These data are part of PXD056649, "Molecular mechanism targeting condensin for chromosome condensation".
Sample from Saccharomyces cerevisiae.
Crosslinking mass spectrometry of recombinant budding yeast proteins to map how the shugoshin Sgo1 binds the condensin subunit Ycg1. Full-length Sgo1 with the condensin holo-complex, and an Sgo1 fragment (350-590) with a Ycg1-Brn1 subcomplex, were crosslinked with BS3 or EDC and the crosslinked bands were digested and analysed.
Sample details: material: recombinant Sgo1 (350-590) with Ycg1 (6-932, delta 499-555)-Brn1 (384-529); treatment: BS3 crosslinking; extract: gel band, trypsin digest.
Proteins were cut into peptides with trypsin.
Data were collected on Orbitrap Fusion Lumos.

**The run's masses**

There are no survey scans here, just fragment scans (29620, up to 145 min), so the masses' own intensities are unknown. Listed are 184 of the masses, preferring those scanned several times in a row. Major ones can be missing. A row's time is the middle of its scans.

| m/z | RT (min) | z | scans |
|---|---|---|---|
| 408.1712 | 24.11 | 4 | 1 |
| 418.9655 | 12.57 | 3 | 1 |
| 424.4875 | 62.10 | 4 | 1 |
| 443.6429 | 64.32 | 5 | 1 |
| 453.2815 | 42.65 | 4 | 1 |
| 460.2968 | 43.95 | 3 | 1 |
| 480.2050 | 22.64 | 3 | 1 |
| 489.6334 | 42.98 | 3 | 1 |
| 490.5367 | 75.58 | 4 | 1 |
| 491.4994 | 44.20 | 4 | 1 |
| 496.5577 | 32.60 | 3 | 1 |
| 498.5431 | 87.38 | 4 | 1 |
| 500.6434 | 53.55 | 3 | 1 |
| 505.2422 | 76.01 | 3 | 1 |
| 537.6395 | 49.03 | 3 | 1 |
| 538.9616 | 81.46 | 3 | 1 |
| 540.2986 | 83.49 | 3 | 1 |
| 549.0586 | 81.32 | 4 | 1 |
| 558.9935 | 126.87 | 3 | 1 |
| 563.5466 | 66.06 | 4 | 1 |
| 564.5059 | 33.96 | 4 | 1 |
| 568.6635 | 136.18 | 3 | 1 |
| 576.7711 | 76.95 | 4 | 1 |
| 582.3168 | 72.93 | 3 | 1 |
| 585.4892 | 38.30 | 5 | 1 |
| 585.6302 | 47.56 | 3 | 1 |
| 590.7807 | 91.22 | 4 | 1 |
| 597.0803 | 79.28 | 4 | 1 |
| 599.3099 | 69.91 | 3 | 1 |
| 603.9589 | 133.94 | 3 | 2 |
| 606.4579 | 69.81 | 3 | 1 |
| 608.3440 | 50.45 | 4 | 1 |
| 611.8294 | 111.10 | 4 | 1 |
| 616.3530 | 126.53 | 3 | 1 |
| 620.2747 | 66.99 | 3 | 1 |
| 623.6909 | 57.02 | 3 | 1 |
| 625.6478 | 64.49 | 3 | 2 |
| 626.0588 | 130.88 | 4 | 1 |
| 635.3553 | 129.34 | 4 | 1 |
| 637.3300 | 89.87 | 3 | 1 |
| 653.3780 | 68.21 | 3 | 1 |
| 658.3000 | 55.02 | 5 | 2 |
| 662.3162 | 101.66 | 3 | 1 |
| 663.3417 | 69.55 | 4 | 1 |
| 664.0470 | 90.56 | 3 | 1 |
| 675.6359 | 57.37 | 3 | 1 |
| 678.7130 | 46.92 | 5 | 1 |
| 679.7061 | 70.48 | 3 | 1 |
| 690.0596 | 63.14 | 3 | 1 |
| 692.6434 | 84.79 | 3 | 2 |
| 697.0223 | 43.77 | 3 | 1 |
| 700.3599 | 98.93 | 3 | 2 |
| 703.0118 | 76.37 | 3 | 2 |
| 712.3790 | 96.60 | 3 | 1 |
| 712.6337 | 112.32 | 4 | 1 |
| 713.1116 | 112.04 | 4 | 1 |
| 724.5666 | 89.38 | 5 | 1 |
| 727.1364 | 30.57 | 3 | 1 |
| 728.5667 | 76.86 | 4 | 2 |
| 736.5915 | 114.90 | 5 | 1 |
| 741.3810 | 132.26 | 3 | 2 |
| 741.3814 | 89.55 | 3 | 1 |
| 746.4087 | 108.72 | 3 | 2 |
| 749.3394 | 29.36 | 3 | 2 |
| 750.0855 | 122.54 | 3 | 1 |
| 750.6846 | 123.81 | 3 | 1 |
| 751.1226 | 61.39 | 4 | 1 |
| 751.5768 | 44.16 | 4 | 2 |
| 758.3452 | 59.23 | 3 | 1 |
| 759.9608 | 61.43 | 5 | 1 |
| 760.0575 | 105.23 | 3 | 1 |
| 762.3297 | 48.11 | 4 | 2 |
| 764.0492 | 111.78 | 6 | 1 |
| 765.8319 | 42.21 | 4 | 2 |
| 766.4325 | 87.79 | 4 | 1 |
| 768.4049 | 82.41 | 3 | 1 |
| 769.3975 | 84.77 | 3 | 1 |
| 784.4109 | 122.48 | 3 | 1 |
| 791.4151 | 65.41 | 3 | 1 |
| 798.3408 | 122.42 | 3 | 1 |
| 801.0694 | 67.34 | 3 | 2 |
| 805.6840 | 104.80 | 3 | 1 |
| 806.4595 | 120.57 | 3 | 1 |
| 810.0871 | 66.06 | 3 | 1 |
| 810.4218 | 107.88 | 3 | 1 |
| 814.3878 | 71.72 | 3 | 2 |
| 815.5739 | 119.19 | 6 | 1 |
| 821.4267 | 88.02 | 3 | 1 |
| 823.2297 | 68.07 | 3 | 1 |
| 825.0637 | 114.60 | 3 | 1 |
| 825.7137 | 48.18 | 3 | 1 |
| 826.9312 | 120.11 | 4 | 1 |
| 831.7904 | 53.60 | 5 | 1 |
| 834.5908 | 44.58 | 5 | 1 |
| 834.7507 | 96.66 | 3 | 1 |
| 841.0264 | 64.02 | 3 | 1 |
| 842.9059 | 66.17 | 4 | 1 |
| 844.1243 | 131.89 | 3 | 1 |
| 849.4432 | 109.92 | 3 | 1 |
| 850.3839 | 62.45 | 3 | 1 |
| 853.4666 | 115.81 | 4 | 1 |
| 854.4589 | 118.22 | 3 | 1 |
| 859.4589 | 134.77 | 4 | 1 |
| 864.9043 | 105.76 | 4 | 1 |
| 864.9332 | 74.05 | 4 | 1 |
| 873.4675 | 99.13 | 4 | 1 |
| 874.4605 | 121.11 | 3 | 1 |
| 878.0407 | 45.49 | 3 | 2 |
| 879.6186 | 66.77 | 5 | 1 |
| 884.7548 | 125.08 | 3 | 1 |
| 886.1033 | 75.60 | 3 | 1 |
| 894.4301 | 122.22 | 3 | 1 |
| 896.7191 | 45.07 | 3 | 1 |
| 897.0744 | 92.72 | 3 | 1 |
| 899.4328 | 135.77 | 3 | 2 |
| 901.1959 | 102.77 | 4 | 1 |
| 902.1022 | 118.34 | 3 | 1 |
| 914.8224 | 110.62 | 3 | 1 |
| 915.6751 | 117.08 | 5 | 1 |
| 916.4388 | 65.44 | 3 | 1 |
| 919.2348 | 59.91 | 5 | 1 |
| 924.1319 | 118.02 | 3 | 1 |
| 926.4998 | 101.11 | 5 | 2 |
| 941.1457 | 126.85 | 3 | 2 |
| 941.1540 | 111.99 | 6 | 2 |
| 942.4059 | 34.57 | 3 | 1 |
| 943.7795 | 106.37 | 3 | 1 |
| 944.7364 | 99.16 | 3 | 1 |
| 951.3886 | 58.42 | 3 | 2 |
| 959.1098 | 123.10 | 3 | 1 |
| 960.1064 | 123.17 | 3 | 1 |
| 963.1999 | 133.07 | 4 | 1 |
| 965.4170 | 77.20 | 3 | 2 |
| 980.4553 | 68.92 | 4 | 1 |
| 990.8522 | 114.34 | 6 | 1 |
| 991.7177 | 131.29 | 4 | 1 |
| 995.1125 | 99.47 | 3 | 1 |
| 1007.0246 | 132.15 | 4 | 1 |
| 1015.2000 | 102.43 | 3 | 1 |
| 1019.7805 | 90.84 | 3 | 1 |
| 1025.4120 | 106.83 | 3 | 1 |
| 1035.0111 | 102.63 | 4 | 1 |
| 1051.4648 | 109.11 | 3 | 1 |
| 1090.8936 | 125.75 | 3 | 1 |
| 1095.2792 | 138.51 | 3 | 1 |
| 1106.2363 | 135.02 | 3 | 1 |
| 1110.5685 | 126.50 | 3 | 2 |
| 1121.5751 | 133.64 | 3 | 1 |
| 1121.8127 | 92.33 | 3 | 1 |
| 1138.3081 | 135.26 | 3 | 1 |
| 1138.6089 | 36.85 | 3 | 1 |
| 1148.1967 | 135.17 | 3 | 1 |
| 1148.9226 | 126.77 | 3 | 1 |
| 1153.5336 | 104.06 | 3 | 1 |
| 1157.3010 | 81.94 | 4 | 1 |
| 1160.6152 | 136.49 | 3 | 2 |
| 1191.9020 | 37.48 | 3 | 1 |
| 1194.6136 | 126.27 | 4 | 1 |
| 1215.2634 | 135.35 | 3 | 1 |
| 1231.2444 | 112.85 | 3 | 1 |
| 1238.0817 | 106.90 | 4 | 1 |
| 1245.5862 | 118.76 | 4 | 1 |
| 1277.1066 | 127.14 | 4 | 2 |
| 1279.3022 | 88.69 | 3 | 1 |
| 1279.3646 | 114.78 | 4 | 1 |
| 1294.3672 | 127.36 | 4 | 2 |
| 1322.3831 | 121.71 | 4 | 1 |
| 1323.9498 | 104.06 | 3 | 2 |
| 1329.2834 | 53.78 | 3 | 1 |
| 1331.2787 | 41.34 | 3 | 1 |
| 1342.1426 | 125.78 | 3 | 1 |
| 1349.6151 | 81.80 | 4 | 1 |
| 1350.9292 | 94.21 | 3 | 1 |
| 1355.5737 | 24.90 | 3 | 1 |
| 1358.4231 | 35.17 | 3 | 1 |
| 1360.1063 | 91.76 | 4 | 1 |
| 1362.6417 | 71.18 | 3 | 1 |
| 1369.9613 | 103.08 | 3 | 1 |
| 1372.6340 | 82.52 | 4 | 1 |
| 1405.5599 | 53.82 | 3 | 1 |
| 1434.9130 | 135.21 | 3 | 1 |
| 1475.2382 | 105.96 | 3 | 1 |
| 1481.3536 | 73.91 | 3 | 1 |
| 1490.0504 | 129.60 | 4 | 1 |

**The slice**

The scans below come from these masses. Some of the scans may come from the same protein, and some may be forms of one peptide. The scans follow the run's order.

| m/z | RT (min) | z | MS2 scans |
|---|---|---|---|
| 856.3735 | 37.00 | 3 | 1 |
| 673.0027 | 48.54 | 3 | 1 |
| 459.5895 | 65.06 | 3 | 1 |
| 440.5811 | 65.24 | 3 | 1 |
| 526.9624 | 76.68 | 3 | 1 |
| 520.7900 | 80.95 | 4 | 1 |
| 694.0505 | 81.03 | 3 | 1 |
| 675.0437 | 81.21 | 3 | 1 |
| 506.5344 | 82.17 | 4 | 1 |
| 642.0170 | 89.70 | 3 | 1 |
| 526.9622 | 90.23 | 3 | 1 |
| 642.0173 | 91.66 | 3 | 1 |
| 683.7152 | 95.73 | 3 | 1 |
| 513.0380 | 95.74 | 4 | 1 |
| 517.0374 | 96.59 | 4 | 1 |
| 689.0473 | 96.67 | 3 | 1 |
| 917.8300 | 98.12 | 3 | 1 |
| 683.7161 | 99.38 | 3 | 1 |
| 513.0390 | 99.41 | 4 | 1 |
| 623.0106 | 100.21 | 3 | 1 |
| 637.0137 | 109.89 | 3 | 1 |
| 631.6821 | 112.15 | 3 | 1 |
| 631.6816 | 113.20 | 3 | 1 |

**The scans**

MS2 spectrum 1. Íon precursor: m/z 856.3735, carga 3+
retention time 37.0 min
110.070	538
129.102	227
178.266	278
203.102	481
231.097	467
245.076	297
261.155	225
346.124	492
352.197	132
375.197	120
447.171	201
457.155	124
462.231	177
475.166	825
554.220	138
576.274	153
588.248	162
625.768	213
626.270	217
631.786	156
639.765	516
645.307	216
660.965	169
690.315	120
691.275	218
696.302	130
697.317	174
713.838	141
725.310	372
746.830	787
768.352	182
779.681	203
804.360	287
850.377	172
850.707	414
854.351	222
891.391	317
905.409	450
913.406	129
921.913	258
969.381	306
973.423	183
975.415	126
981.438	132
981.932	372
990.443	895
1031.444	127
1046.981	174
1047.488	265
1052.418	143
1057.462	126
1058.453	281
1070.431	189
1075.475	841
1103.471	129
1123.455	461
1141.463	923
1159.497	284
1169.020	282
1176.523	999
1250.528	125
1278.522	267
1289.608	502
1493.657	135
ID: TEDEIHEDTAHLMAT[Dehydrated]SNNNSNNK
Chance of being right: 85%
Other possibilities: none in contention
Source protein: a variant or close relative of Shugoshin (SGO1, Q08490)
Matched peaks:
261.155  y2
375.197  y3
462.231  y4
576.274  y5
690.315  y6
804.360  y7
891.391  y8
645.307  y12²⁺
921.913  y17²⁺
990.443  y18²⁺
1046.981  y19²⁺
1169.020  y21²⁺
779.681  y21³⁺
231.097  b2
346.124  b3
475.166  b4
588.248  b5
725.310  b6
854.351  b7
969.381  b8
1070.431  b9
1141.463  b10
1278.522  b11
639.765  b11²⁺
696.302  b12²⁺
129.102  y1-H2O
981.438  y18-H2O²⁺
981.932  y18-NH3²⁺
457.155  b4-H2O
1052.418  b9-H2O
1123.455  b10-H2O
203.102  a2
447.171  a4
697.317  a6
1250.528  a11
850.377  p-H2O³⁺
850.707  p-NH3³⁺
245.076  internal-ED
110.070  immonium H
1047.488  y19²⁺ iso1

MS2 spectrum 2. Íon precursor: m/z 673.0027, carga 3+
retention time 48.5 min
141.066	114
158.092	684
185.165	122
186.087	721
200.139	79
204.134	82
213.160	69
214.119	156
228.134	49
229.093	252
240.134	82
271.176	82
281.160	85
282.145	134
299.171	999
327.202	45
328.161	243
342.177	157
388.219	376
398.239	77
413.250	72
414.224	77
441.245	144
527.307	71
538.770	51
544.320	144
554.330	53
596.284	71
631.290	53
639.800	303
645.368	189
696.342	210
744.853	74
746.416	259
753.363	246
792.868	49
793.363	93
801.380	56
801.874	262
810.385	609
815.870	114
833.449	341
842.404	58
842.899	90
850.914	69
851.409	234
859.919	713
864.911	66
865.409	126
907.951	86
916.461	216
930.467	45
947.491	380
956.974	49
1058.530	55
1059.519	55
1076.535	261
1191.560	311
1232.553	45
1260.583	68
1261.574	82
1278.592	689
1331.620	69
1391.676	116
ID: NAIVNNLSDENSTARPSKS
Chance of being right: 99%
Other possibilities: none in contention
Source protein: a variant or close relative of Shugoshin (SGO1, Q08490)
Matched peaks:
645.368  y6
746.416  y7
833.449  y8
947.491  y9
1076.535  y10
538.770  y10²⁺
1191.560  y11
596.284  y11²⁺
1278.592  y12
639.800  y12²⁺
1391.676  y13
696.342  y13²⁺
753.363  y14²⁺
810.385  y15²⁺
859.919  y16²⁺
916.461  y17²⁺
186.087  b2
299.171  b3
398.239  b4
930.467  y9-NH3
1058.530  y10-H2O
1260.583  y12-H2O
1261.574  y12-NH3
631.290  y12-NH3²⁺
744.853  y14-NH3²⁺
801.380  y15-H2O²⁺
801.874  y15-NH3²⁺
850.914  y16-H2O²⁺
851.409  y16-NH3²⁺
907.951  y17-NH3²⁺
281.160  b3-H2O
282.145  b3-NH3
158.092  a2
271.176  a3
185.165  internal-IV-CO
200.139  internal-NL-CO
213.160  internal-IV
214.119  internal-VN
228.134  internal-NL
229.093  internal-NN
327.202  internal-IVN
328.161  internal-VNN
342.177  internal-NNL
441.245  internal-IVNN

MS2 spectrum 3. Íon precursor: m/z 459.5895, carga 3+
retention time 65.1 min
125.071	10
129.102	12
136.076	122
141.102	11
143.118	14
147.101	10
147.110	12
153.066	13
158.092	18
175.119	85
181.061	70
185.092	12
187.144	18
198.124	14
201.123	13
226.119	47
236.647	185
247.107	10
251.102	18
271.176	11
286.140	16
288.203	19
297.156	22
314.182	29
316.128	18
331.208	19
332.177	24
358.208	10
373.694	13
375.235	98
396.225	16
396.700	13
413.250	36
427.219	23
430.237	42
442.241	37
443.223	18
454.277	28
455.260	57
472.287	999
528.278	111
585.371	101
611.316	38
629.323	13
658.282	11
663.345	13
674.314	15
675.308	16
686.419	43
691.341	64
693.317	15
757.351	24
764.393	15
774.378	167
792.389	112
ID: GK[Carbamidomethyl]AVDYTLPSLR
Chance of being right: 70%
Other possibilities: none in contention
Source protein: Shugoshin (SGO1, Q08490), if the peptide is right
Matched peaks:
175.119  y1
288.203  y2
375.235  y3
472.287  y4
236.647  y4²⁺
585.371  y5
686.419  y6
314.182  b3
413.250  b4
528.278  b5
691.341  b6
792.389  b7
396.700  b7²⁺
158.092  y1-NH3
271.176  y2-NH3
358.208  y3-NH3
454.277  y4-H2O
455.260  y4-NH3
226.119  b2-NH3
297.156  b3-NH3
396.225  b4-NH3
198.124  b4-H2O²⁺
674.314  b6-NH3
774.378  b7-H2O
663.345  a6
764.393  a7
185.092  internal-PS
201.123  internal-SL
286.140  internal-AVD
136.076  immonium Y

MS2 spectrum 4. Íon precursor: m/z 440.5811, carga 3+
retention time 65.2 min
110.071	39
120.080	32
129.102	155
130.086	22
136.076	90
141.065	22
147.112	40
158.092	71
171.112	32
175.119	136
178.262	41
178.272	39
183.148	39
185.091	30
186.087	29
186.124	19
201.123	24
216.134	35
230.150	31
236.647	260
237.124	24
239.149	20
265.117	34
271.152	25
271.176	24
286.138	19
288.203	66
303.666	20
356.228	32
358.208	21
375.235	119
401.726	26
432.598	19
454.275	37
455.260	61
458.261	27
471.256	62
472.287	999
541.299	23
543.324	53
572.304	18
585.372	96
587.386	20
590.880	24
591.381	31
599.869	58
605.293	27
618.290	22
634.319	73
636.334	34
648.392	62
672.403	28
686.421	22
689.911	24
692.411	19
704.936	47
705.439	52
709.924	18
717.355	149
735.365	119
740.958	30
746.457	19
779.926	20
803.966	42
ID: GKAVDYTLPSLR
Chance of being right: 99%
Other possibilities: none in contention
Source protein: Shugoshin (SGO1, Q08490)
Matched peaks:
175.119  y1
288.203  y2
375.235  y3
472.287  y4
236.647  y4²⁺
585.372  y5
686.421  y6
186.124  b2
356.228  b4
471.256  b5
634.319  b6
735.365  b7
158.092  y1-NH3
271.176  y2-NH3
358.208  y3-NH3
454.275  y4-H2O
455.260  y4-NH3
239.149  b3-H2O
120.080  b3-H2O²⁺
717.355  b7-H2O
171.112  internal-AV
185.091  internal-PS
201.123  internal-SL
237.124  internal-YT-CO
265.117  internal-YT
286.138  internal-AVD
136.076  immonium Y

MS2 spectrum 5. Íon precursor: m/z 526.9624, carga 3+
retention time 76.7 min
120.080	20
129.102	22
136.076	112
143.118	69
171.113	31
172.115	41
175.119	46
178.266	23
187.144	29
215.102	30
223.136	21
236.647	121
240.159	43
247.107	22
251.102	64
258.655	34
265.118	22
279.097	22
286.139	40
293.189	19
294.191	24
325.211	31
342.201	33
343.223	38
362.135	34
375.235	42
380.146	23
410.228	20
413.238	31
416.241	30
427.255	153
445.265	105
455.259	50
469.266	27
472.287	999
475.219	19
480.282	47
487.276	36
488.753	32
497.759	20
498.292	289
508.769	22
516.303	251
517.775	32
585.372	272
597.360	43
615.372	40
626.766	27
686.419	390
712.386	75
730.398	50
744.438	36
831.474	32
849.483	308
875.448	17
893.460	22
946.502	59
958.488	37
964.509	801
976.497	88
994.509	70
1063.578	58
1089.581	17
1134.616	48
ID: TRGKAVDYTLPSLR with an M+2 precursor
Chance of being right: 90%
Other possibilities: none in contention
Source protein: Shugoshin (SGO1, Q08490)
Matched peaks:
175.119  y1
375.235  y3
472.287  y4
236.647  y4²⁺
585.372  y5
293.189  y5²⁺
686.419  y6
849.483  y7
964.509  y8
1063.578  y9
1134.616  y10
455.259  y4-NH3
831.474  y7-H2O
416.241  y7-H2O²⁺
946.502  y8-H2O
143.118  internal-AV-CO
171.113  internal-AV
215.102  internal-VD
247.107  internal-YT-H2O
251.102  internal-DY-CO
265.118  internal-YT
279.097  internal-DY
286.139  internal-AVD
362.135  internal-DYT-H2O
380.146  internal-DYT
136.076  immonium Y

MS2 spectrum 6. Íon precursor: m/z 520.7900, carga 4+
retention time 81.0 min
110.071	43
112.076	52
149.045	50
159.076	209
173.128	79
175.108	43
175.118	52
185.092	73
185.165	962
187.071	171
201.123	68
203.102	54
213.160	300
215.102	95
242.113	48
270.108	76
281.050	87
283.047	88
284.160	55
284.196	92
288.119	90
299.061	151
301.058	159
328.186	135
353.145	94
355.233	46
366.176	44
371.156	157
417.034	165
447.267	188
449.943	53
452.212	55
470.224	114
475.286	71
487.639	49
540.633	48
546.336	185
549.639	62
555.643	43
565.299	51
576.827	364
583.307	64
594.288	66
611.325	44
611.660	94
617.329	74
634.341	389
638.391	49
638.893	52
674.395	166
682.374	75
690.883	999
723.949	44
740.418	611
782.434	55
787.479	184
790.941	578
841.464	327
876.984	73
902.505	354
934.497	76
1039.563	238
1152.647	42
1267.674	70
ID: LVDATTVIDIHDLQVSK[Carbamidomethyl]R
Chance of being right: 75%
Other possibilities: none in contention
Source protein: Shugoshin (SGO1, Q08490), if the peptide is right
Matched peaks:
175.118  y1
447.267  y3
546.336  y4
674.395  y5
787.479  y6
902.505  y7
1039.563  y8
1152.647  y9
576.827  y9²⁺
1267.674  y10
634.341  y10²⁺
690.883  y11²⁺
740.418  y12²⁺
790.941  y13²⁺
841.464  y14²⁺
876.984  y15²⁺
934.497  y16²⁺
213.160  b2
328.186  b3
782.434  y13-NH3²⁺
583.307  b6-H2O
682.374  b7-H2O
185.165  a2
159.076  internal-DA-CO
173.128  internal-TV-CO
175.108  internal-TT-CO
185.092  internal-TT-H2O
187.071  internal-DA
201.123  internal-TV
203.102  internal-TT
215.102  internal-VD
270.108  internal-DAT-H2O
288.119  internal-DAT
366.176  internal-DIH
110.071  immonium H

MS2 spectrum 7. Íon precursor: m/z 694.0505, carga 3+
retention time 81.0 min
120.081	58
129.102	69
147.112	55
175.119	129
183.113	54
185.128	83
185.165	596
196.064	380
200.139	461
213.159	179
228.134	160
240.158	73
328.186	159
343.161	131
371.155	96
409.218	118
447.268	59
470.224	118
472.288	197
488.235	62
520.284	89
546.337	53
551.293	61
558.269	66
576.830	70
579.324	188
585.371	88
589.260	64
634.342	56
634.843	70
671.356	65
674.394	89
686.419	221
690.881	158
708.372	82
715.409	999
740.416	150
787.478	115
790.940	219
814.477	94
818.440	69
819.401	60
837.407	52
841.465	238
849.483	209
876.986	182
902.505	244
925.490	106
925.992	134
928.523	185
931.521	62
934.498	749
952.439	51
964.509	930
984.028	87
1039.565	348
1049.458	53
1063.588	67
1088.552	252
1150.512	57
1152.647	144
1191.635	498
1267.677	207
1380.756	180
ID: LVDATTVIDIHDLQVSK[Carbamidomethyl]R
Chance of being right: 75%
Other possibilities: none in contention
Source protein: Shugoshin (SGO1, Q08490), if the peptide is right
Matched peaks:
175.119  y1
447.268  y3
546.337  y4
674.394  y5
787.478  y6
902.505  y7
1039.565  y8
520.284  y8²⁺
1152.647  y9
576.830  y9²⁺
1267.677  y10
634.342  y10²⁺
1380.756  y11
690.881  y11²⁺
740.416  y12²⁺
790.940  y13²⁺
841.465  y14²⁺
876.986  y15²⁺
934.498  y16²⁺
984.028  y17²⁺
213.159  b2
328.186  b3
925.490  y16-H2O²⁺
925.992  y16-NH3²⁺
185.165  a2
200.139  internal-QV-CO
228.134  internal-QV
634.843  y10²⁺ iso1

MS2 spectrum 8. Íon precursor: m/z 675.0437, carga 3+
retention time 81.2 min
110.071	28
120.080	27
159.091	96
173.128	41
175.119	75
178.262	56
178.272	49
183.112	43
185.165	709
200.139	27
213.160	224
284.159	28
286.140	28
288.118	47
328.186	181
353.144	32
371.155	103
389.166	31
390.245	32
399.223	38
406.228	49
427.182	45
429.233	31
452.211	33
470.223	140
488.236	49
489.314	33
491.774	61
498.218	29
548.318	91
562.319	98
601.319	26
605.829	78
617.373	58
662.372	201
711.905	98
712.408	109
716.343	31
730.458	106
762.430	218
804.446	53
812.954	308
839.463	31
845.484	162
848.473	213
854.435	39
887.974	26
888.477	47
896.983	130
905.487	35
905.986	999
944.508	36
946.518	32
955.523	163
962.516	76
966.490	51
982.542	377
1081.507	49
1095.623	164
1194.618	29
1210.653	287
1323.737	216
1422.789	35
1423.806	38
ID: LVDATTVIDIHDLQVSKR
Chance of being right: 99%
Other possibilities: none in contention
Source protein: Shugoshin (SGO1, Q08490)
Matched peaks:
175.119  y1
390.245  y3
489.314  y4
617.373  y5
730.458  y6
845.484  y7
982.542  y8
491.774  y8²⁺
1095.623  y9
548.318  y9²⁺
1210.653  y10
605.829  y10²⁺
1323.737  y11
662.372  y11²⁺
711.905  y12²⁺
762.430  y13²⁺
812.954  y14²⁺
848.473  y15²⁺
905.986  y16²⁺
955.523  y17²⁺
213.160  b2
328.186  b3
399.223  b4
601.319  b6
804.446  y14-NH3²⁺
839.463  y15-H2O²⁺
896.983  y16-H2O²⁺
946.518  y17-H2O²⁺
185.165  a2
286.140  internal-VDA
288.118  internal-DAT
389.166  internal-DATT
429.233  internal-TVID
110.071  immonium H
712.408  y12²⁺ iso1

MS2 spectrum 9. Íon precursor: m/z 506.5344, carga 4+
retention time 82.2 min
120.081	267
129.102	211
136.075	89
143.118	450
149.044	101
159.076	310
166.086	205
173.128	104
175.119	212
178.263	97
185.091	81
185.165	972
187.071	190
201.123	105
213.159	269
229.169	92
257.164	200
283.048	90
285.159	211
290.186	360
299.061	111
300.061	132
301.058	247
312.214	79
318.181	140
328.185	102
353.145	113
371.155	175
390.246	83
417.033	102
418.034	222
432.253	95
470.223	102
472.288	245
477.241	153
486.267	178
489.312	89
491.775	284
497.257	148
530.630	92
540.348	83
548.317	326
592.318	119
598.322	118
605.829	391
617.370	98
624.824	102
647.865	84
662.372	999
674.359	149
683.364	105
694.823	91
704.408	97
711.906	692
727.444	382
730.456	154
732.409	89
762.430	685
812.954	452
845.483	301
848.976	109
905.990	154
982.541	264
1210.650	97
The same neutral mass as scan 8, at another charge. The peaks in common include scan 8's y9²⁺, y10, y10²⁺, y11²⁺, y12²⁺, y13²⁺, y14²⁺ and y16²⁺.
ID: LVDATTVIDIHDLQVSKR
Chance of being right: 99%
Other possibilities: none in contention
Source protein: Shugoshin (SGO1, Q08490)
Matched peaks:
175.119  y1
390.246  y3
489.312  y4
617.370  y5
730.456  y6
845.483  y7
982.541  y8
491.775  y8²⁺
548.317  y9²⁺
1210.650  y10
605.829  y10²⁺
662.372  y11²⁺
711.906  y12²⁺
762.430  y13²⁺
812.954  y14²⁺
905.990  y16²⁺
213.159  b2
328.185  b3
472.288  y4-NH3
185.165  a2
159.076  internal-DA-CO
173.128  internal-TV-CO
187.071  internal-DA
201.123  internal-TV

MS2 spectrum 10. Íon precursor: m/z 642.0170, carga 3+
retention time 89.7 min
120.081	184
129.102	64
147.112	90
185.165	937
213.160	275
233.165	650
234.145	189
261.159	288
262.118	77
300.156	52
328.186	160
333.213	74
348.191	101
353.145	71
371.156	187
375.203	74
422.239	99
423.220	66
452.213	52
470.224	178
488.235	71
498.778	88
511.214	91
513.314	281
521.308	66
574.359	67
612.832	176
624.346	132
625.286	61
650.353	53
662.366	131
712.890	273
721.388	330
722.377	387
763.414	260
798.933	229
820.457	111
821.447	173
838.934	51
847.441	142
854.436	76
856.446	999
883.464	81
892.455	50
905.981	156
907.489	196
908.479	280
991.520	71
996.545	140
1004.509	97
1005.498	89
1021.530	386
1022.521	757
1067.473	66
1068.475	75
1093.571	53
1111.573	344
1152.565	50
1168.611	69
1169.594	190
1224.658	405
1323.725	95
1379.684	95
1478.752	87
Relative to scan 9, the neutral mass is about 99.08 Da lighter. The peaks in common include scan 9's b2 and b3. Shifted by that mass, divided by the ion's charge: scan 9's y8 to 883.464 (y7 here), y9²⁺ to 498.778 (y8²⁺ here), y10 to 1111.573 (y9 here), y11²⁺ to 612.832 (y10²⁺ here), y12²⁺ to 662.366 (y11²⁺ here).
ID: LVDATTVIDIH[Carbamidomethyl]DLQVSK
Chance of being right: 55%
Other possibilities: LVDATTVIDIHD[Carbamidomethyl]LQVSK (prob. 20%)
Source protein: Shugoshin (SGO1, Q08490), if the peptide is right
Matched peaks, taking the likeliest candidate:
147.112  y1
234.145  y2
333.213  y3
574.359  y5
883.464  y7
996.545  y8
498.778  y8²⁺
1111.573  y9
1224.658  y10
612.832  y10²⁺
1323.725  y11
662.366  y11²⁺
712.890  y12²⁺
763.414  y13²⁺
798.933  y14²⁺
856.446  y15²⁺
905.981  y16²⁺
213.160  b2
328.186  b3
129.102  y1-H2O
1093.571  y9-H2O
847.441  y15-H2O²⁺
185.165  a2

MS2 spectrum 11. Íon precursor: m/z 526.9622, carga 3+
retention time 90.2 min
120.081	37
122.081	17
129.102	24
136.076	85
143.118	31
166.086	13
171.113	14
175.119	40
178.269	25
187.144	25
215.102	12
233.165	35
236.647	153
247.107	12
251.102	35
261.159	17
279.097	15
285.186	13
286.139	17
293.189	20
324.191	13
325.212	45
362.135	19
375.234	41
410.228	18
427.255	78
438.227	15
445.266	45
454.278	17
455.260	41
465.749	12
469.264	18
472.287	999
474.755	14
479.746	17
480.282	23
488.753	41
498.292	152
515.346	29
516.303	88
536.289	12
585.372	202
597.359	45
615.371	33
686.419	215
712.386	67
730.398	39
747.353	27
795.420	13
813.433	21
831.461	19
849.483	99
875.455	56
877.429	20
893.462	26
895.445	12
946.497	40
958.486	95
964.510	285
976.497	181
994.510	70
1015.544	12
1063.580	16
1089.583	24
ID: TRGKAVDYTLPSLR with an M+2 precursor
Chance of being right: 90%
Other possibilities: none in contention
Source protein: Shugoshin (SGO1, Q08490)
Matched peaks:
175.119  y1
375.234  y3
472.287  y4
236.647  y4²⁺
585.372  y5
293.189  y5²⁺
686.419  y6
849.483  y7
964.510  y8
1063.580  y9
454.278  y4-H2O
455.260  y4-NH3
946.497  y8-H2O
143.118  internal-AV-CO
171.113  internal-AV
215.102  internal-VD
251.102  internal-DY-CO
279.097  internal-DY
286.139  internal-AVD
136.076  immonium Y

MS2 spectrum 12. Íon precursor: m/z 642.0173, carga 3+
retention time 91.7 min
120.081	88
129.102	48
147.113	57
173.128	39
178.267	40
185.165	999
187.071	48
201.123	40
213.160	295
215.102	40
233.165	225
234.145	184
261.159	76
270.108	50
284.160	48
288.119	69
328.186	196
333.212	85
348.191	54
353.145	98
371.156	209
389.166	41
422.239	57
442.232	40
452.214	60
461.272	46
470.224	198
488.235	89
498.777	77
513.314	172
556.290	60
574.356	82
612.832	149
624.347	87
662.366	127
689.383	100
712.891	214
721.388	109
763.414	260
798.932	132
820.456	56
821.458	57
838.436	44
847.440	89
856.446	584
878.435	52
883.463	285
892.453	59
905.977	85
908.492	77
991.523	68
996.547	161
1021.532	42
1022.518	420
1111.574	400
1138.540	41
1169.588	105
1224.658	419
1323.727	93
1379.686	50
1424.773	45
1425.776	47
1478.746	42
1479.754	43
Compared with scan 9, this peptide measures about 99.08 Da lighter. Recurring here: scan 9's b2 and b3. Shifted by that mass, divided by the ion's charge: scan 9's y8 to 883.463 (y7 here), y8²⁺ to 442.232 (y7²⁺ here), y9²⁺ to 498.777 (y8²⁺ here), y10 to 1111.574 (y9 here), y10²⁺ to 556.290 (y9²⁺ here).
ID: LVDATTVIDIH[Carbamidomethyl]DLQVSK
Chance of being right: 90%
Other possibilities: none in contention
Source protein: Shugoshin (SGO1, Q08490)
Matched peaks:
147.113  y1
234.145  y2
333.212  y3
461.272  y4
574.356  y5
689.383  y6
883.463  y7
442.232  y7²⁺
996.547  y8
498.777  y8²⁺
1111.574  y9
556.290  y9²⁺
1224.658  y10
612.832  y10²⁺
1323.727  y11
662.366  y11²⁺
1424.773  y12
712.891  y12²⁺
763.414  y13²⁺
798.932  y14²⁺
856.446  y15²⁺
905.977  y16²⁺
213.160  b2
328.186  b3
129.102  y1-H2O
847.440  y15-H2O²⁺
185.165  a2
173.128  internal-TV-CO
187.071  internal-DA
201.123  internal-TV
215.102  internal-VD
270.108  internal-DAT-H2O
288.119  internal-DAT
389.166  internal-DATT
1425.776  y12 iso1

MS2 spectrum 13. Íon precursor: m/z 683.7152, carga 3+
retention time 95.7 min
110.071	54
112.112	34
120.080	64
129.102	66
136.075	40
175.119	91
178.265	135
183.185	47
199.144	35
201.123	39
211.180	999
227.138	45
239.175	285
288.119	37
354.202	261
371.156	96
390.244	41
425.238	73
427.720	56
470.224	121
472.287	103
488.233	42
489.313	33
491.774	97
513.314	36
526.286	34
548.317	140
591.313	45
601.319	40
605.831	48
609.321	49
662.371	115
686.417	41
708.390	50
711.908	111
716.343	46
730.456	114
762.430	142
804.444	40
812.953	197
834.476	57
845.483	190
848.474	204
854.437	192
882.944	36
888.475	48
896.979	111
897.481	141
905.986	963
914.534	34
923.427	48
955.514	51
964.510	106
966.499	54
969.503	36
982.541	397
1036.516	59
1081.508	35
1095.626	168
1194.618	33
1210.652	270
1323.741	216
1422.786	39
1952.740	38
Against scan 8, the neutral mass is about 26.01 Da heavier. Shared peaks include scan 8's y11, y11²⁺, y12²⁺, y13²⁺, y14²⁺, y15²⁺, y16²⁺ and y17²⁺. Moved by the same mass: that scan's b2 to 239.175, b3 to 354.202, b4 to 425.238.
ID: [Delta:H(2)C(2)]-LVDATTVIDIHDLQVSKR
Chance of being right: 85%
Other possibilities: none in contention
Source protein: Shugoshin (SGO1, Q08490)
Matched peaks:
175.119  y1
390.244  y3
489.313  y4
730.456  y6
845.483  y7
982.541  y8
491.774  y8²⁺
1095.626  y9
548.317  y9²⁺
1210.652  y10
605.831  y10²⁺
1323.741  y11
662.371  y11²⁺
711.908  y12²⁺
762.430  y13²⁺
812.953  y14²⁺
848.474  y15²⁺
905.986  y16²⁺
955.514  y17²⁺
239.175  b2
354.202  b3
425.238  b4
526.286  b5
472.287  y4-NH3
804.444  y14-NH3²⁺
896.979  y16-H2O²⁺
609.321  b6-H2O
708.390  b7-H2O
112.112  a1
211.180  a2
201.123  internal-TV
288.119  internal-DAT
110.071  immonium H
897.481  y16-H2O²⁺ iso1

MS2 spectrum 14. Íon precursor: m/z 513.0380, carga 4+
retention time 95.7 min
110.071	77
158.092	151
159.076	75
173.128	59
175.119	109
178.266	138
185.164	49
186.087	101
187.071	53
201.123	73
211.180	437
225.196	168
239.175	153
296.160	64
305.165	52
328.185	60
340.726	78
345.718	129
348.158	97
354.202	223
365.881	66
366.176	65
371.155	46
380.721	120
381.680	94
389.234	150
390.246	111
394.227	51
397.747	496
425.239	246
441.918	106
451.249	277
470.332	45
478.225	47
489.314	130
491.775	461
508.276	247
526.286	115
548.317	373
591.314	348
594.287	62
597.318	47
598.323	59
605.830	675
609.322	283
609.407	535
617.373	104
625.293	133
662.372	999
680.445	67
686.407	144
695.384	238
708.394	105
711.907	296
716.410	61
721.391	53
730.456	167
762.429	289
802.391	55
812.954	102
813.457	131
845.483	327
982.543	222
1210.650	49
Same neutral mass as scan 13, at another charge and at about the same time. Shared peaks include scan 13's y8²⁺, y9²⁺, y10, y10²⁺, y11²⁺, y12²⁺, y13²⁺ and y14²⁺.
ID: [Delta:H(2)C(2)]-LVDATTVIDIHDLQVSKR
Chance of being right: 80%
Other possibilities: none in contention
Source protein: Shugoshin (SGO1, Q08490), if the peptide is right
Matched peaks:
175.119  y1
390.246  y3
489.314  y4
617.373  y5
730.456  y6
845.483  y7
982.543  y8
491.775  y8²⁺
328.185  y8³⁺
548.317  y9²⁺
365.881  y9³⁺
1210.650  y10
605.830  y10²⁺
662.372  y11²⁺
441.918  y11³⁺
711.907  y12²⁺
762.429  y13²⁺
812.954  y14²⁺
239.175  b2
354.202  b3
425.239  b4
526.286  b5
158.092  y1-NH3
597.318  y10-NH3²⁺
508.276  b5-H2O
609.322  b6-H2O
708.394  b7-H2O
211.180  a2
159.076  internal-DA-CO
173.128  internal-TV-CO
187.071  internal-DA
201.123  internal-TV
366.176  internal-DIH
110.071  immonium H
813.457  y14²⁺ iso1

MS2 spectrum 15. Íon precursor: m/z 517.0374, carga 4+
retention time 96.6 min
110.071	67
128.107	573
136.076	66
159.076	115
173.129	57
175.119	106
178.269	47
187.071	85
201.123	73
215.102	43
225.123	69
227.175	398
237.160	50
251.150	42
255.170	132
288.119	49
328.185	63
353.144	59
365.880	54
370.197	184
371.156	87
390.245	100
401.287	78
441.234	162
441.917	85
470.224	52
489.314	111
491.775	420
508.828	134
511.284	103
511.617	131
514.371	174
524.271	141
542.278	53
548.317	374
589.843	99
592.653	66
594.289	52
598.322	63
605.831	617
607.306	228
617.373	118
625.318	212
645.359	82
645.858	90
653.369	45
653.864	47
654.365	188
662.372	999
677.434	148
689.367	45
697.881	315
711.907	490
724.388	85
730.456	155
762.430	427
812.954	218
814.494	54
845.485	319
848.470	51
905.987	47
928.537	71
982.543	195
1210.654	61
Against scan 8, this peptide measures about 42.01 Da heavier. Shared peaks include that scan's y10, y10²⁺, y11²⁺, y12²⁺, y13²⁺, y14²⁺, y15²⁺ and y16²⁺. Moved by the same mass: that scan's b2 to 255.170, b3 to 370.197, b4 to 441.234.
ID: [Acetyl]-LVDATTVIDIHDLQVSKR
Chance of being right: 60%
Other possibilities: none in contention
Source protein: Shugoshin (SGO1, Q08490), if the peptide is right
Matched peaks:
175.119  y1
390.245  y3
489.314  y4
617.373  y5
730.456  y6
845.485  y7
982.543  y8
491.775  y8²⁺
328.185  y8³⁺
548.317  y9²⁺
365.880  y9³⁺
1210.654  y10
605.831  y10²⁺
662.372  y11²⁺
441.917  y11³⁺
711.907  y12²⁺
762.430  y13²⁺
812.954  y14²⁺
848.470  y15²⁺
905.987  y16²⁺
255.170  b2
370.197  b3
441.234  b4
542.278  b5
653.369  y11-H2O²⁺
653.864  y11-NH3²⁺
237.160  b2-H2O
524.271  b5-H2O
625.318  b6-H2O
724.388  b7-H2O
128.107  a1
227.175  a2
159.076  internal-DA-CO
173.129  internal-TV-CO
187.071  internal-DA
201.123  internal-TV
215.102  internal-VD
251.150  internal-IH
288.119  internal-DAT
110.071  immonium H

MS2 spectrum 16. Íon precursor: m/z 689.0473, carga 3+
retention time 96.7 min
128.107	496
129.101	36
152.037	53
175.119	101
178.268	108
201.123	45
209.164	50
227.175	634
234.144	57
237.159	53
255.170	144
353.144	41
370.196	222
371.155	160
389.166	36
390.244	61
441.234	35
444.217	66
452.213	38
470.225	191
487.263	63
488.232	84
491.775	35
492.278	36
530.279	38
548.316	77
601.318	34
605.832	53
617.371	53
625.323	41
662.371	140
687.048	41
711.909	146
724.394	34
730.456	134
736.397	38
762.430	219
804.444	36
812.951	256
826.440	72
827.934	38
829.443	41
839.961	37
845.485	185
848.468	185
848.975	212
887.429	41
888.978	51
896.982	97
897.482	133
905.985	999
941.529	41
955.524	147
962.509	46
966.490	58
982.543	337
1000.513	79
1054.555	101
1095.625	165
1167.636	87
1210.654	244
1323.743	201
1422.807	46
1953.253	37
Compared with scan 8, this peptide measures about 42.01 Da heavier. Shared peaks include scan 8's y11, y11²⁺, y12²⁺, y13²⁺, y14²⁺, y15²⁺, y16²⁺ and y17²⁺. Moved by the same mass: that scan's b2 to 255.170, b3 to 370.196, b4 to 441.234.
ID: [Acetyl]-LVDATTVIDIHDLQVSKR
Chance of being right: 80%
Other possibilities: none in contention
Source protein: Shugoshin (SGO1, Q08490), if the peptide is right
Matched peaks:
175.119  y1
390.244  y3
617.371  y5
730.456  y6
845.485  y7
982.543  y8
491.775  y8²⁺
1095.625  y9
548.316  y9²⁺
1210.654  y10
605.832  y10²⁺
1323.743  y11
662.371  y11²⁺
1422.807  y12
711.909  y12²⁺
762.430  y13²⁺
812.951  y14²⁺
848.468  y15²⁺
905.985  y16²⁺
955.524  y17²⁺
255.170  b2
370.196  b3
441.234  b4
804.444  y14-NH3²⁺
839.961  y15-NH3²⁺
896.982  y16-H2O²⁺
237.159  b2-H2O
625.323  b6-H2O
724.394  b7-H2O
829.443  b15-H2O²⁺
128.107  a1
227.175  a2
201.123  internal-TV
389.166  internal-DATT
492.278  y8²⁺ iso1
848.975  y15²⁺ iso1
897.482  y16-H2O²⁺ iso1

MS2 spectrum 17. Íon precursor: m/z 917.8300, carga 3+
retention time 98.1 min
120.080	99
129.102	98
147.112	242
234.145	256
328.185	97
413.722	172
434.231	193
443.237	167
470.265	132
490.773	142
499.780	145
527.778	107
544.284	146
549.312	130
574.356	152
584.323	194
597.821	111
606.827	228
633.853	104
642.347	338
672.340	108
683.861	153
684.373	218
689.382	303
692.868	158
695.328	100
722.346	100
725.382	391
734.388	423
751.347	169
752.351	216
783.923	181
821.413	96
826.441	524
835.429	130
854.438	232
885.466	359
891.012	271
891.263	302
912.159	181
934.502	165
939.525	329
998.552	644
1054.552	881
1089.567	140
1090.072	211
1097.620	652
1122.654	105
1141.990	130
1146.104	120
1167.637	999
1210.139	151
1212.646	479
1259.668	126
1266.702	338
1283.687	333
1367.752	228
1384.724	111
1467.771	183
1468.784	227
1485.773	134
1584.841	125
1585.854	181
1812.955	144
Compared with scan 12, the neutral mass is about 827.44 Da heavier. The peaks in common include scan 12's y1, y2, y5 and y6.
ID: MRRPSEKLVDATTVIDIHDLQVSK
Chance of being right: 99%
Other possibilities: none in contention
Source protein: Shugoshin (SGO1, Q08490)
Matched peaks:
147.112  y1
234.145  y2
574.356  y5
689.382  y6
826.441  y7
413.722  y7²⁺
939.525  y8
470.265  y8²⁺
1054.552  y9
527.778  y9²⁺
1167.637  y10
584.323  y10²⁺
1266.702  y11
633.853  y11²⁺
1367.752  y12
684.373  y12²⁺
1468.784  y13
885.466  b7
443.237  b7²⁺
998.552  b8
499.780  b8²⁺
1097.620  b9
549.312  b9²⁺
1212.646  b10
606.827  b10²⁺
1283.687  b11
642.347  b11²⁺
1384.724  b12
692.868  b12²⁺
1485.773  b13
1584.841  b14
1812.955  b16
1089.567  b19²⁺
1146.104  b20²⁺
1210.139  b21²⁺
1259.668  b22²⁺
129.102  y1-H2O
434.231  b7-H2O²⁺
490.773  b8-H2O²⁺
597.821  b10-H2O²⁺
683.861  b12-H2O²⁺
1467.771  b13-H2O
734.388  b13-H2O²⁺
783.923  b14-H2O²⁺
912.159  p-NH3³⁺
328.185  internal-LVD
1090.072  b19²⁺ iso1
1585.854  b14 iso1

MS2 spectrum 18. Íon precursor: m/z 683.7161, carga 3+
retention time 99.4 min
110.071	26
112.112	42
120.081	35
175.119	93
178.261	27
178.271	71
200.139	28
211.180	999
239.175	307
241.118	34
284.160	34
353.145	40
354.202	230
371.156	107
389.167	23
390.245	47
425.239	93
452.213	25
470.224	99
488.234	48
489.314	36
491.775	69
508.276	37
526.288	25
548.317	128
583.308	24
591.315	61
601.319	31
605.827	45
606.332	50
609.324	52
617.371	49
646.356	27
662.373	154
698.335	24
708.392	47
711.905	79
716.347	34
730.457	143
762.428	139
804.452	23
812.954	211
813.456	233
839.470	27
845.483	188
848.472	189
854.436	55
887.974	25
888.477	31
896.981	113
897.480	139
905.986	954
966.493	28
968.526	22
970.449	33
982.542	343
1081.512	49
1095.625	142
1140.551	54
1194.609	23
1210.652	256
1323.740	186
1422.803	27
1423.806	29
Same precursor as scan 13, but 4 min later. Recurring here: scan 13's y10²⁺, y11, y11²⁺, y12²⁺, y13²⁺, y14²⁺, y15²⁺ and y16²⁺.
ID: [Delta:H(2)C(2)]-LVDATTVIDIHDLQVSKR
Chance of being right: 70%
Other possibilities: none in contention
Source protein: Shugoshin (SGO1, Q08490), if the peptide is right
Matched peaks:
175.119  y1
390.245  y3
489.314  y4
617.371  y5
730.457  y6
845.483  y7
982.542  y8
491.775  y8²⁺
1095.625  y9
548.317  y9²⁺
1210.652  y10
605.827  y10²⁺
1323.740  y11
662.373  y11²⁺
1422.803  y12
711.905  y12²⁺
762.428  y13²⁺
812.954  y14²⁺
848.472  y15²⁺
905.986  y16²⁺
239.175  b2
354.202  b3
425.239  b4
526.288  b5
839.470  y15-H2O²⁺
896.981  y16-H2O²⁺
897.480  y16-NH3²⁺
508.276  b5-H2O
609.324  b6-H2O
708.392  b7-H2O
112.112  a1
211.180  a2
389.167  internal-DATT
110.071  immonium H
606.332  y10²⁺ iso1
813.456  y14²⁺ iso1
1423.806  y12 iso1

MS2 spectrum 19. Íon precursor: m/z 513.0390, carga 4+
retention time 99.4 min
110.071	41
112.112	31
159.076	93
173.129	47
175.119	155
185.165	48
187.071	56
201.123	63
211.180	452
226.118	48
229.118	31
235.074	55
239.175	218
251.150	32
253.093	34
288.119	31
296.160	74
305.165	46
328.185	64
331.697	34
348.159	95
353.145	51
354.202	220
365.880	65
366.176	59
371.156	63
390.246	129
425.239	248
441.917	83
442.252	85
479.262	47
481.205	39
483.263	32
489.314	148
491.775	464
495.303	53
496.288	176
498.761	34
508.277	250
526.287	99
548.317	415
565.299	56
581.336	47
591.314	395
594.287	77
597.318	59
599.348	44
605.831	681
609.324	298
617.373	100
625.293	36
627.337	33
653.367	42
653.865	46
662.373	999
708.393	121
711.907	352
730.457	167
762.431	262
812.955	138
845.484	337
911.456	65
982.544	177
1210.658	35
Same neutral mass as scan 13, in a different charge state, but 4 min later. The peaks in common include that scan's y8²⁺, y9²⁺, y10, y10²⁺, y11²⁺, y12²⁺, y13²⁺ and y14²⁺.
ID: [Delta:H(2)C(2)]-LVDATTVIDIHDLQVSKR
Chance of being right: 85%
Other possibilities: none in contention
Source protein: Shugoshin (SGO1, Q08490)
Matched peaks:
175.119  y1
390.246  y3
489.314  y4
617.373  y5
730.457  y6
845.484  y7
982.544  y8
491.775  y8²⁺
328.185  y8³⁺
548.317  y9²⁺
365.880  y9³⁺
1210.658  y10
605.831  y10²⁺
662.373  y11²⁺
441.917  y11³⁺
711.907  y12²⁺
762.431  y13²⁺
812.955  y14²⁺
239.175  b2
354.202  b3
425.239  b4
526.287  b5
627.337  b6
483.263  y8-NH3²⁺
597.318  y10-NH3²⁺
653.367  y11-H2O²⁺
653.865  y11-NH3²⁺
508.277  b5-H2O
609.324  b6-H2O
708.393  b7-H2O
112.112  a1
211.180  a2
159.076  internal-DA-CO
173.129  internal-TV-CO
187.071  internal-DA
201.123  internal-TV
229.118  internal-ID
251.150  internal-IH
253.093  internal-HD
288.119  internal-DAT
366.176  internal-DIH
479.262  internal-IDIH
481.205  internal-DIHD
110.071  immonium H
442.252  y11³⁺ iso1

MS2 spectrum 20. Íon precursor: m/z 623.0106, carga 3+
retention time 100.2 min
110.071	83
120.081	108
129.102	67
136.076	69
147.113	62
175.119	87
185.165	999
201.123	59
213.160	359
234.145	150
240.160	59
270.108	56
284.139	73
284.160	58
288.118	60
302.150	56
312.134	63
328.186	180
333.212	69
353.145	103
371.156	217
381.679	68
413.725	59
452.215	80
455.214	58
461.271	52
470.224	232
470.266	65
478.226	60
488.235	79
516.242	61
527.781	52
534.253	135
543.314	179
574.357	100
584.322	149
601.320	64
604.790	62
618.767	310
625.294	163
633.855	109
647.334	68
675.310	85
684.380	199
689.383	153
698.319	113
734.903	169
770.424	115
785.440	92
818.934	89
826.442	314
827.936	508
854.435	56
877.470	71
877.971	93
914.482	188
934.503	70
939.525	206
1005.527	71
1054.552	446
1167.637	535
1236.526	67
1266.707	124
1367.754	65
Compared with scan 12, this peptide measures about 57.02 Da lighter. The peaks in common include that scan's b2, b3, y1, y2, y3, y4, y5 and y6. Shifted by that mass, divided by the ion's charge: scan 12's y7 to 826.442, y7²⁺ to 413.725, y8 to 939.525, y8²⁺ to 470.266, y9 to 1054.552.
ID: LVDATTVIDIHDLQVSK
Chance of being right: 99%
Other possibilities: none in contention
Source protein: Shugoshin (SGO1, Q08490)
Matched peaks:
147.113  y1
234.145  y2
333.212  y3
461.271  y4
574.357  y5
689.383  y6
826.442  y7
413.725  y7²⁺
939.525  y8
470.266  y8²⁺
1054.552  y9
527.781  y9²⁺
1167.637  y10
584.322  y10²⁺
1266.707  y11
633.855  y11²⁺
1367.754  y12
684.380  y12²⁺
734.903  y13²⁺
770.424  y14²⁺
827.936  y15²⁺
877.470  y16²⁺
213.160  b2
328.186  b3
601.320  b6
647.334  b12²⁺
129.102  y1-H2O
818.934  y15-H2O²⁺
185.165  a2
201.123  internal-TV
270.108  internal-DAT-H2O
288.118  internal-DAT
110.071  immonium H
877.971  y16²⁺ iso1

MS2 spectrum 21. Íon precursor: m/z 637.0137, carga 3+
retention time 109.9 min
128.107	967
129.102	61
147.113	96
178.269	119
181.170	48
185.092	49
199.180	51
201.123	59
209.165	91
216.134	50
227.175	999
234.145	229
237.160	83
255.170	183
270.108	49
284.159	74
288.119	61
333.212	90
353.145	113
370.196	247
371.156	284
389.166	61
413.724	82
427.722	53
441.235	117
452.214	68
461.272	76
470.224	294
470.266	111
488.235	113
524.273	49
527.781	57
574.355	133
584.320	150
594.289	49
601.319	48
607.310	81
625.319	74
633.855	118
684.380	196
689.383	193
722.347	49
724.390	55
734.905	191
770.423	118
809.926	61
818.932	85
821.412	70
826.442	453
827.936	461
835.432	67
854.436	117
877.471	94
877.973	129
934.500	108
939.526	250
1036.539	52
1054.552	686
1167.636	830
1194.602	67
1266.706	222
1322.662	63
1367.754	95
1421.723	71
Compared with scan 20, this peptide measures about 42.01 Da heavier. Recurring here: that scan's y11, y11²⁺, y12, y12²⁺, y13²⁺, y14²⁺, y15²⁺ and y16²⁺. Shifted by that mass: that scan's b2 to 255.170, b3 to 370.196.
ID: [Acetyl]-LVDATTVIDIHDLQVSK
Chance of being right: 65%
Other possibilities: none in contention
Source protein: Shugoshin (SGO1, Q08490), if the peptide is right
Matched peaks:
147.113  y1
234.145  y2
333.212  y3
461.272  y4
574.355  y5
689.383  y6
826.442  y7
413.724  y7²⁺
939.526  y8
470.266  y8²⁺
1054.552  y9
527.781  y9²⁺
1167.636  y10
584.320  y10²⁺
1266.706  y11
633.855  y11²⁺
1367.754  y12
684.380  y12²⁺
734.905  y13²⁺
770.423  y14²⁺
827.936  y15²⁺
877.471  y16²⁺
255.170  b2
370.196  b3
441.235  b4
129.102  y1-H2O
216.134  y2-H2O
1036.539  y9-H2O
818.932  y15-H2O²⁺
237.160  b2-H2O
524.273  b5-H2O
625.319  b6-H2O
724.390  b7-H2O
128.107  a1
227.175  a2
201.123  internal-TV
270.108  internal-DAT-H2O
288.119  internal-DAT
389.166  internal-DATT
877.973  y16²⁺ iso1

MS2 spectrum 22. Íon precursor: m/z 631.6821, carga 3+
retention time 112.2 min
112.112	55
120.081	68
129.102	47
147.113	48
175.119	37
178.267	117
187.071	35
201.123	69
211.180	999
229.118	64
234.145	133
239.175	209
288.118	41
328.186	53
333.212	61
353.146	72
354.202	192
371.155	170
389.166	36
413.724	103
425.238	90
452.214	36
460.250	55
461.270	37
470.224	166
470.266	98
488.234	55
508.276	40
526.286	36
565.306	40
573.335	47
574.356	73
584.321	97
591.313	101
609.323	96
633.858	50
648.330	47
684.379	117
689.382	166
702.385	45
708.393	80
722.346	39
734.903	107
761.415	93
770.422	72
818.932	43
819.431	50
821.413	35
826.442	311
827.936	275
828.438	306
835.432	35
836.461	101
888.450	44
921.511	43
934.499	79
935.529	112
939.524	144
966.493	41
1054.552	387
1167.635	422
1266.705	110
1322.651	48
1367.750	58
Against scan 20, this peptide measures about 26.01 Da heavier. Recurring here: that scan's y10²⁺, y11, y11²⁺, y12, y12²⁺, y13²⁺, y14²⁺ and y15²⁺. Shifted by that mass: that scan's b2 to 239.175, b3 to 354.202.
ID: [Delta:H(2)C(2)]-LVDATTVIDIHDLQVSK
Chance of being right: 75%
Other possibilities: none in contention
Source protein: Shugoshin (SGO1, Q08490), if the peptide is right
Matched peaks:
147.113  y1
234.145  y2
333.212  y3
461.270  y4
574.356  y5
689.382  y6
826.442  y7
413.724  y7²⁺
939.524  y8
470.266  y8²⁺
1054.552  y9
1167.635  y10
584.321  y10²⁺
1266.705  y11
633.858  y11²⁺
1367.750  y12
684.379  y12²⁺
734.903  y13²⁺
770.422  y14²⁺
827.936  y15²⁺
239.175  b2
354.202  b3
425.238  b4
526.286  b5
129.102  y1-H2O
921.511  y8-H2O
761.415  y14-H2O²⁺
818.932  y15-H2O²⁺
508.276  b5-H2O
609.323  b6-H2O
708.393  b7-H2O
112.112  a1
211.180  a2
187.071  internal-DA
201.123  internal-TV
229.118  internal-ID
288.118  internal-DAT
328.186  internal-VID
389.166  internal-DATT
819.431  y15-H2O²⁺ iso1
828.438  y15²⁺ iso1

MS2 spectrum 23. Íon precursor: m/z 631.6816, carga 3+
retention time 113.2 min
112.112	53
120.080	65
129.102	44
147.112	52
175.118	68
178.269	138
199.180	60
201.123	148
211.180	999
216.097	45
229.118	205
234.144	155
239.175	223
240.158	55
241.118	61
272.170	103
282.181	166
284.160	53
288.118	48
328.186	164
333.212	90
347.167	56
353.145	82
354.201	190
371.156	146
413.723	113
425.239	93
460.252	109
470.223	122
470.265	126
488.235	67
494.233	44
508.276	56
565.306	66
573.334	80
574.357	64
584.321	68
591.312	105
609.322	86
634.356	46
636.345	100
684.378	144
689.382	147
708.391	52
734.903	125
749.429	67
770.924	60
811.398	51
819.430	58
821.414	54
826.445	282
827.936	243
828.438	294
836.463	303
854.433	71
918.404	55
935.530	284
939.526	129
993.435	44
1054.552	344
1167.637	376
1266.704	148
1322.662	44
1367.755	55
Compared with scan 20, the neutral mass is about 26.01 Da heavier. Shared peaks include that scan's y9, y10, y10²⁺, y11, y12, y12²⁺, y13²⁺ and y15²⁺. Shifted by that mass: scan 20's b2 to 239.175, b3 to 354.201.
ID: [Delta:H(2)C(2)]-LVDATTVIDIHDLQVSK
Chance of being right: 80%
Other possibilities: none in contention
Source protein: Shugoshin (SGO1, Q08490), if the peptide is right
Matched peaks:
147.112  y1
234.144  y2
333.212  y3
574.357  y5
689.382  y6
826.445  y7
413.723  y7²⁺
939.526  y8
470.265  y8²⁺
1054.552  y9
1167.637  y10
584.321  y10²⁺
1266.704  y11
1367.755  y12
684.378  y12²⁺
734.903  y13²⁺
827.936  y15²⁺
239.175  b2
354.201  b3
425.239  b4
129.102  y1-H2O
819.430  y15-NH3²⁺
508.276  b5-H2O
609.322  b6-H2O
708.391  b7-H2O
112.112  a1
211.180  a2
201.123  internal-TV
229.118  internal-ID
288.118  internal-DAT
328.186  internal-VID
494.233  internal-HDLQ
828.438  y15²⁺ iso1

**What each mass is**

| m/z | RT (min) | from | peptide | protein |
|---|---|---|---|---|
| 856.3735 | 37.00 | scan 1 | TEDEIHEDTAHLMAT[Dehydrated]SNNNSNNK | a variant or close relative of SGO1 |
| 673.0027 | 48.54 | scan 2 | NAIVNNLSDENSTARPSKS | a variant or close relative of SGO1 |
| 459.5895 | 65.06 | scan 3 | GK[Carbamidomethyl]AVDYTLPSLR (uncertain) | SGO1, if the peptide is right |
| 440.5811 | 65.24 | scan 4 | GKAVDYTLPSLR | SGO1 |
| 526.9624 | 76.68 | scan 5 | TRGKAVDYTLPSLR with an M+2 precursor | SGO1 |
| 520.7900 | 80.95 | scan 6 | LVDATTVIDIHDLQVSK[Carbamidomethyl]R (uncertain) | SGO1, if the peptide is right |
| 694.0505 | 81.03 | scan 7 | LVDATTVIDIHDLQVSK[Carbamidomethyl]R (uncertain) | SGO1, if the peptide is right |
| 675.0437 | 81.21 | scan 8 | LVDATTVIDIHDLQVSKR | SGO1 |
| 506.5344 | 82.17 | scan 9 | LVDATTVIDIHDLQVSKR | SGO1 |
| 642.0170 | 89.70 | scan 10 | LVDATTVIDIH[Carbamidomethyl]DLQVSK (uncertain) | SGO1, if the peptide is right |
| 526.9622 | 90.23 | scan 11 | TRGKAVDYTLPSLR with an M+2 precursor | SGO1 |
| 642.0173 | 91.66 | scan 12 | LVDATTVIDIH[Carbamidomethyl]DLQVSK | SGO1 |
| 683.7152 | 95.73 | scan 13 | [Delta:H(2)C(2)]-LVDATTVIDIHDLQVSKR | SGO1 |
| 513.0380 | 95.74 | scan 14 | [Delta:H(2)C(2)]-LVDATTVIDIHDLQVSKR (uncertain) | SGO1, if the peptide is right |
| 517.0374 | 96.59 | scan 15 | [Acetyl]-LVDATTVIDIHDLQVSKR (uncertain) | SGO1, if the peptide is right |
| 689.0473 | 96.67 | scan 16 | [Acetyl]-LVDATTVIDIHDLQVSKR (uncertain) | SGO1, if the peptide is right |
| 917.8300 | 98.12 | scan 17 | MRRPSEKLVDATTVIDIHDLQVSK | SGO1 |
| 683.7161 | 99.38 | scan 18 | [Delta:H(2)C(2)]-LVDATTVIDIHDLQVSKR (uncertain) | SGO1, if the peptide is right |
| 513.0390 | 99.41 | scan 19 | [Delta:H(2)C(2)]-LVDATTVIDIHDLQVSKR | SGO1 |
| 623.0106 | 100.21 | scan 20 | LVDATTVIDIHDLQVSK | SGO1 |
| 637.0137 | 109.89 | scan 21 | [Acetyl]-LVDATTVIDIHDLQVSK (uncertain) | SGO1, if the peptide is right |
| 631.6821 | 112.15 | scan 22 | [Delta:H(2)C(2)]-LVDATTVIDIHDLQVSK (uncertain) | SGO1, if the peptide is right |
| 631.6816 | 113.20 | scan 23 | [Delta:H(2)C(2)]-LVDATTVIDIHDLQVSK (uncertain) | SGO1, if the peptide is right |

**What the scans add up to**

- Scans 1, 2, 4, 5, 8, 9, 11, 12, 13, 17, 19 and 20: 7 peptides of Shugoshin (SGO1, Q08490) or of its close relatives. Scans 3, 6, 7, 10, 14, 15, 16, 18, 21, 22 and 23 may belong here too.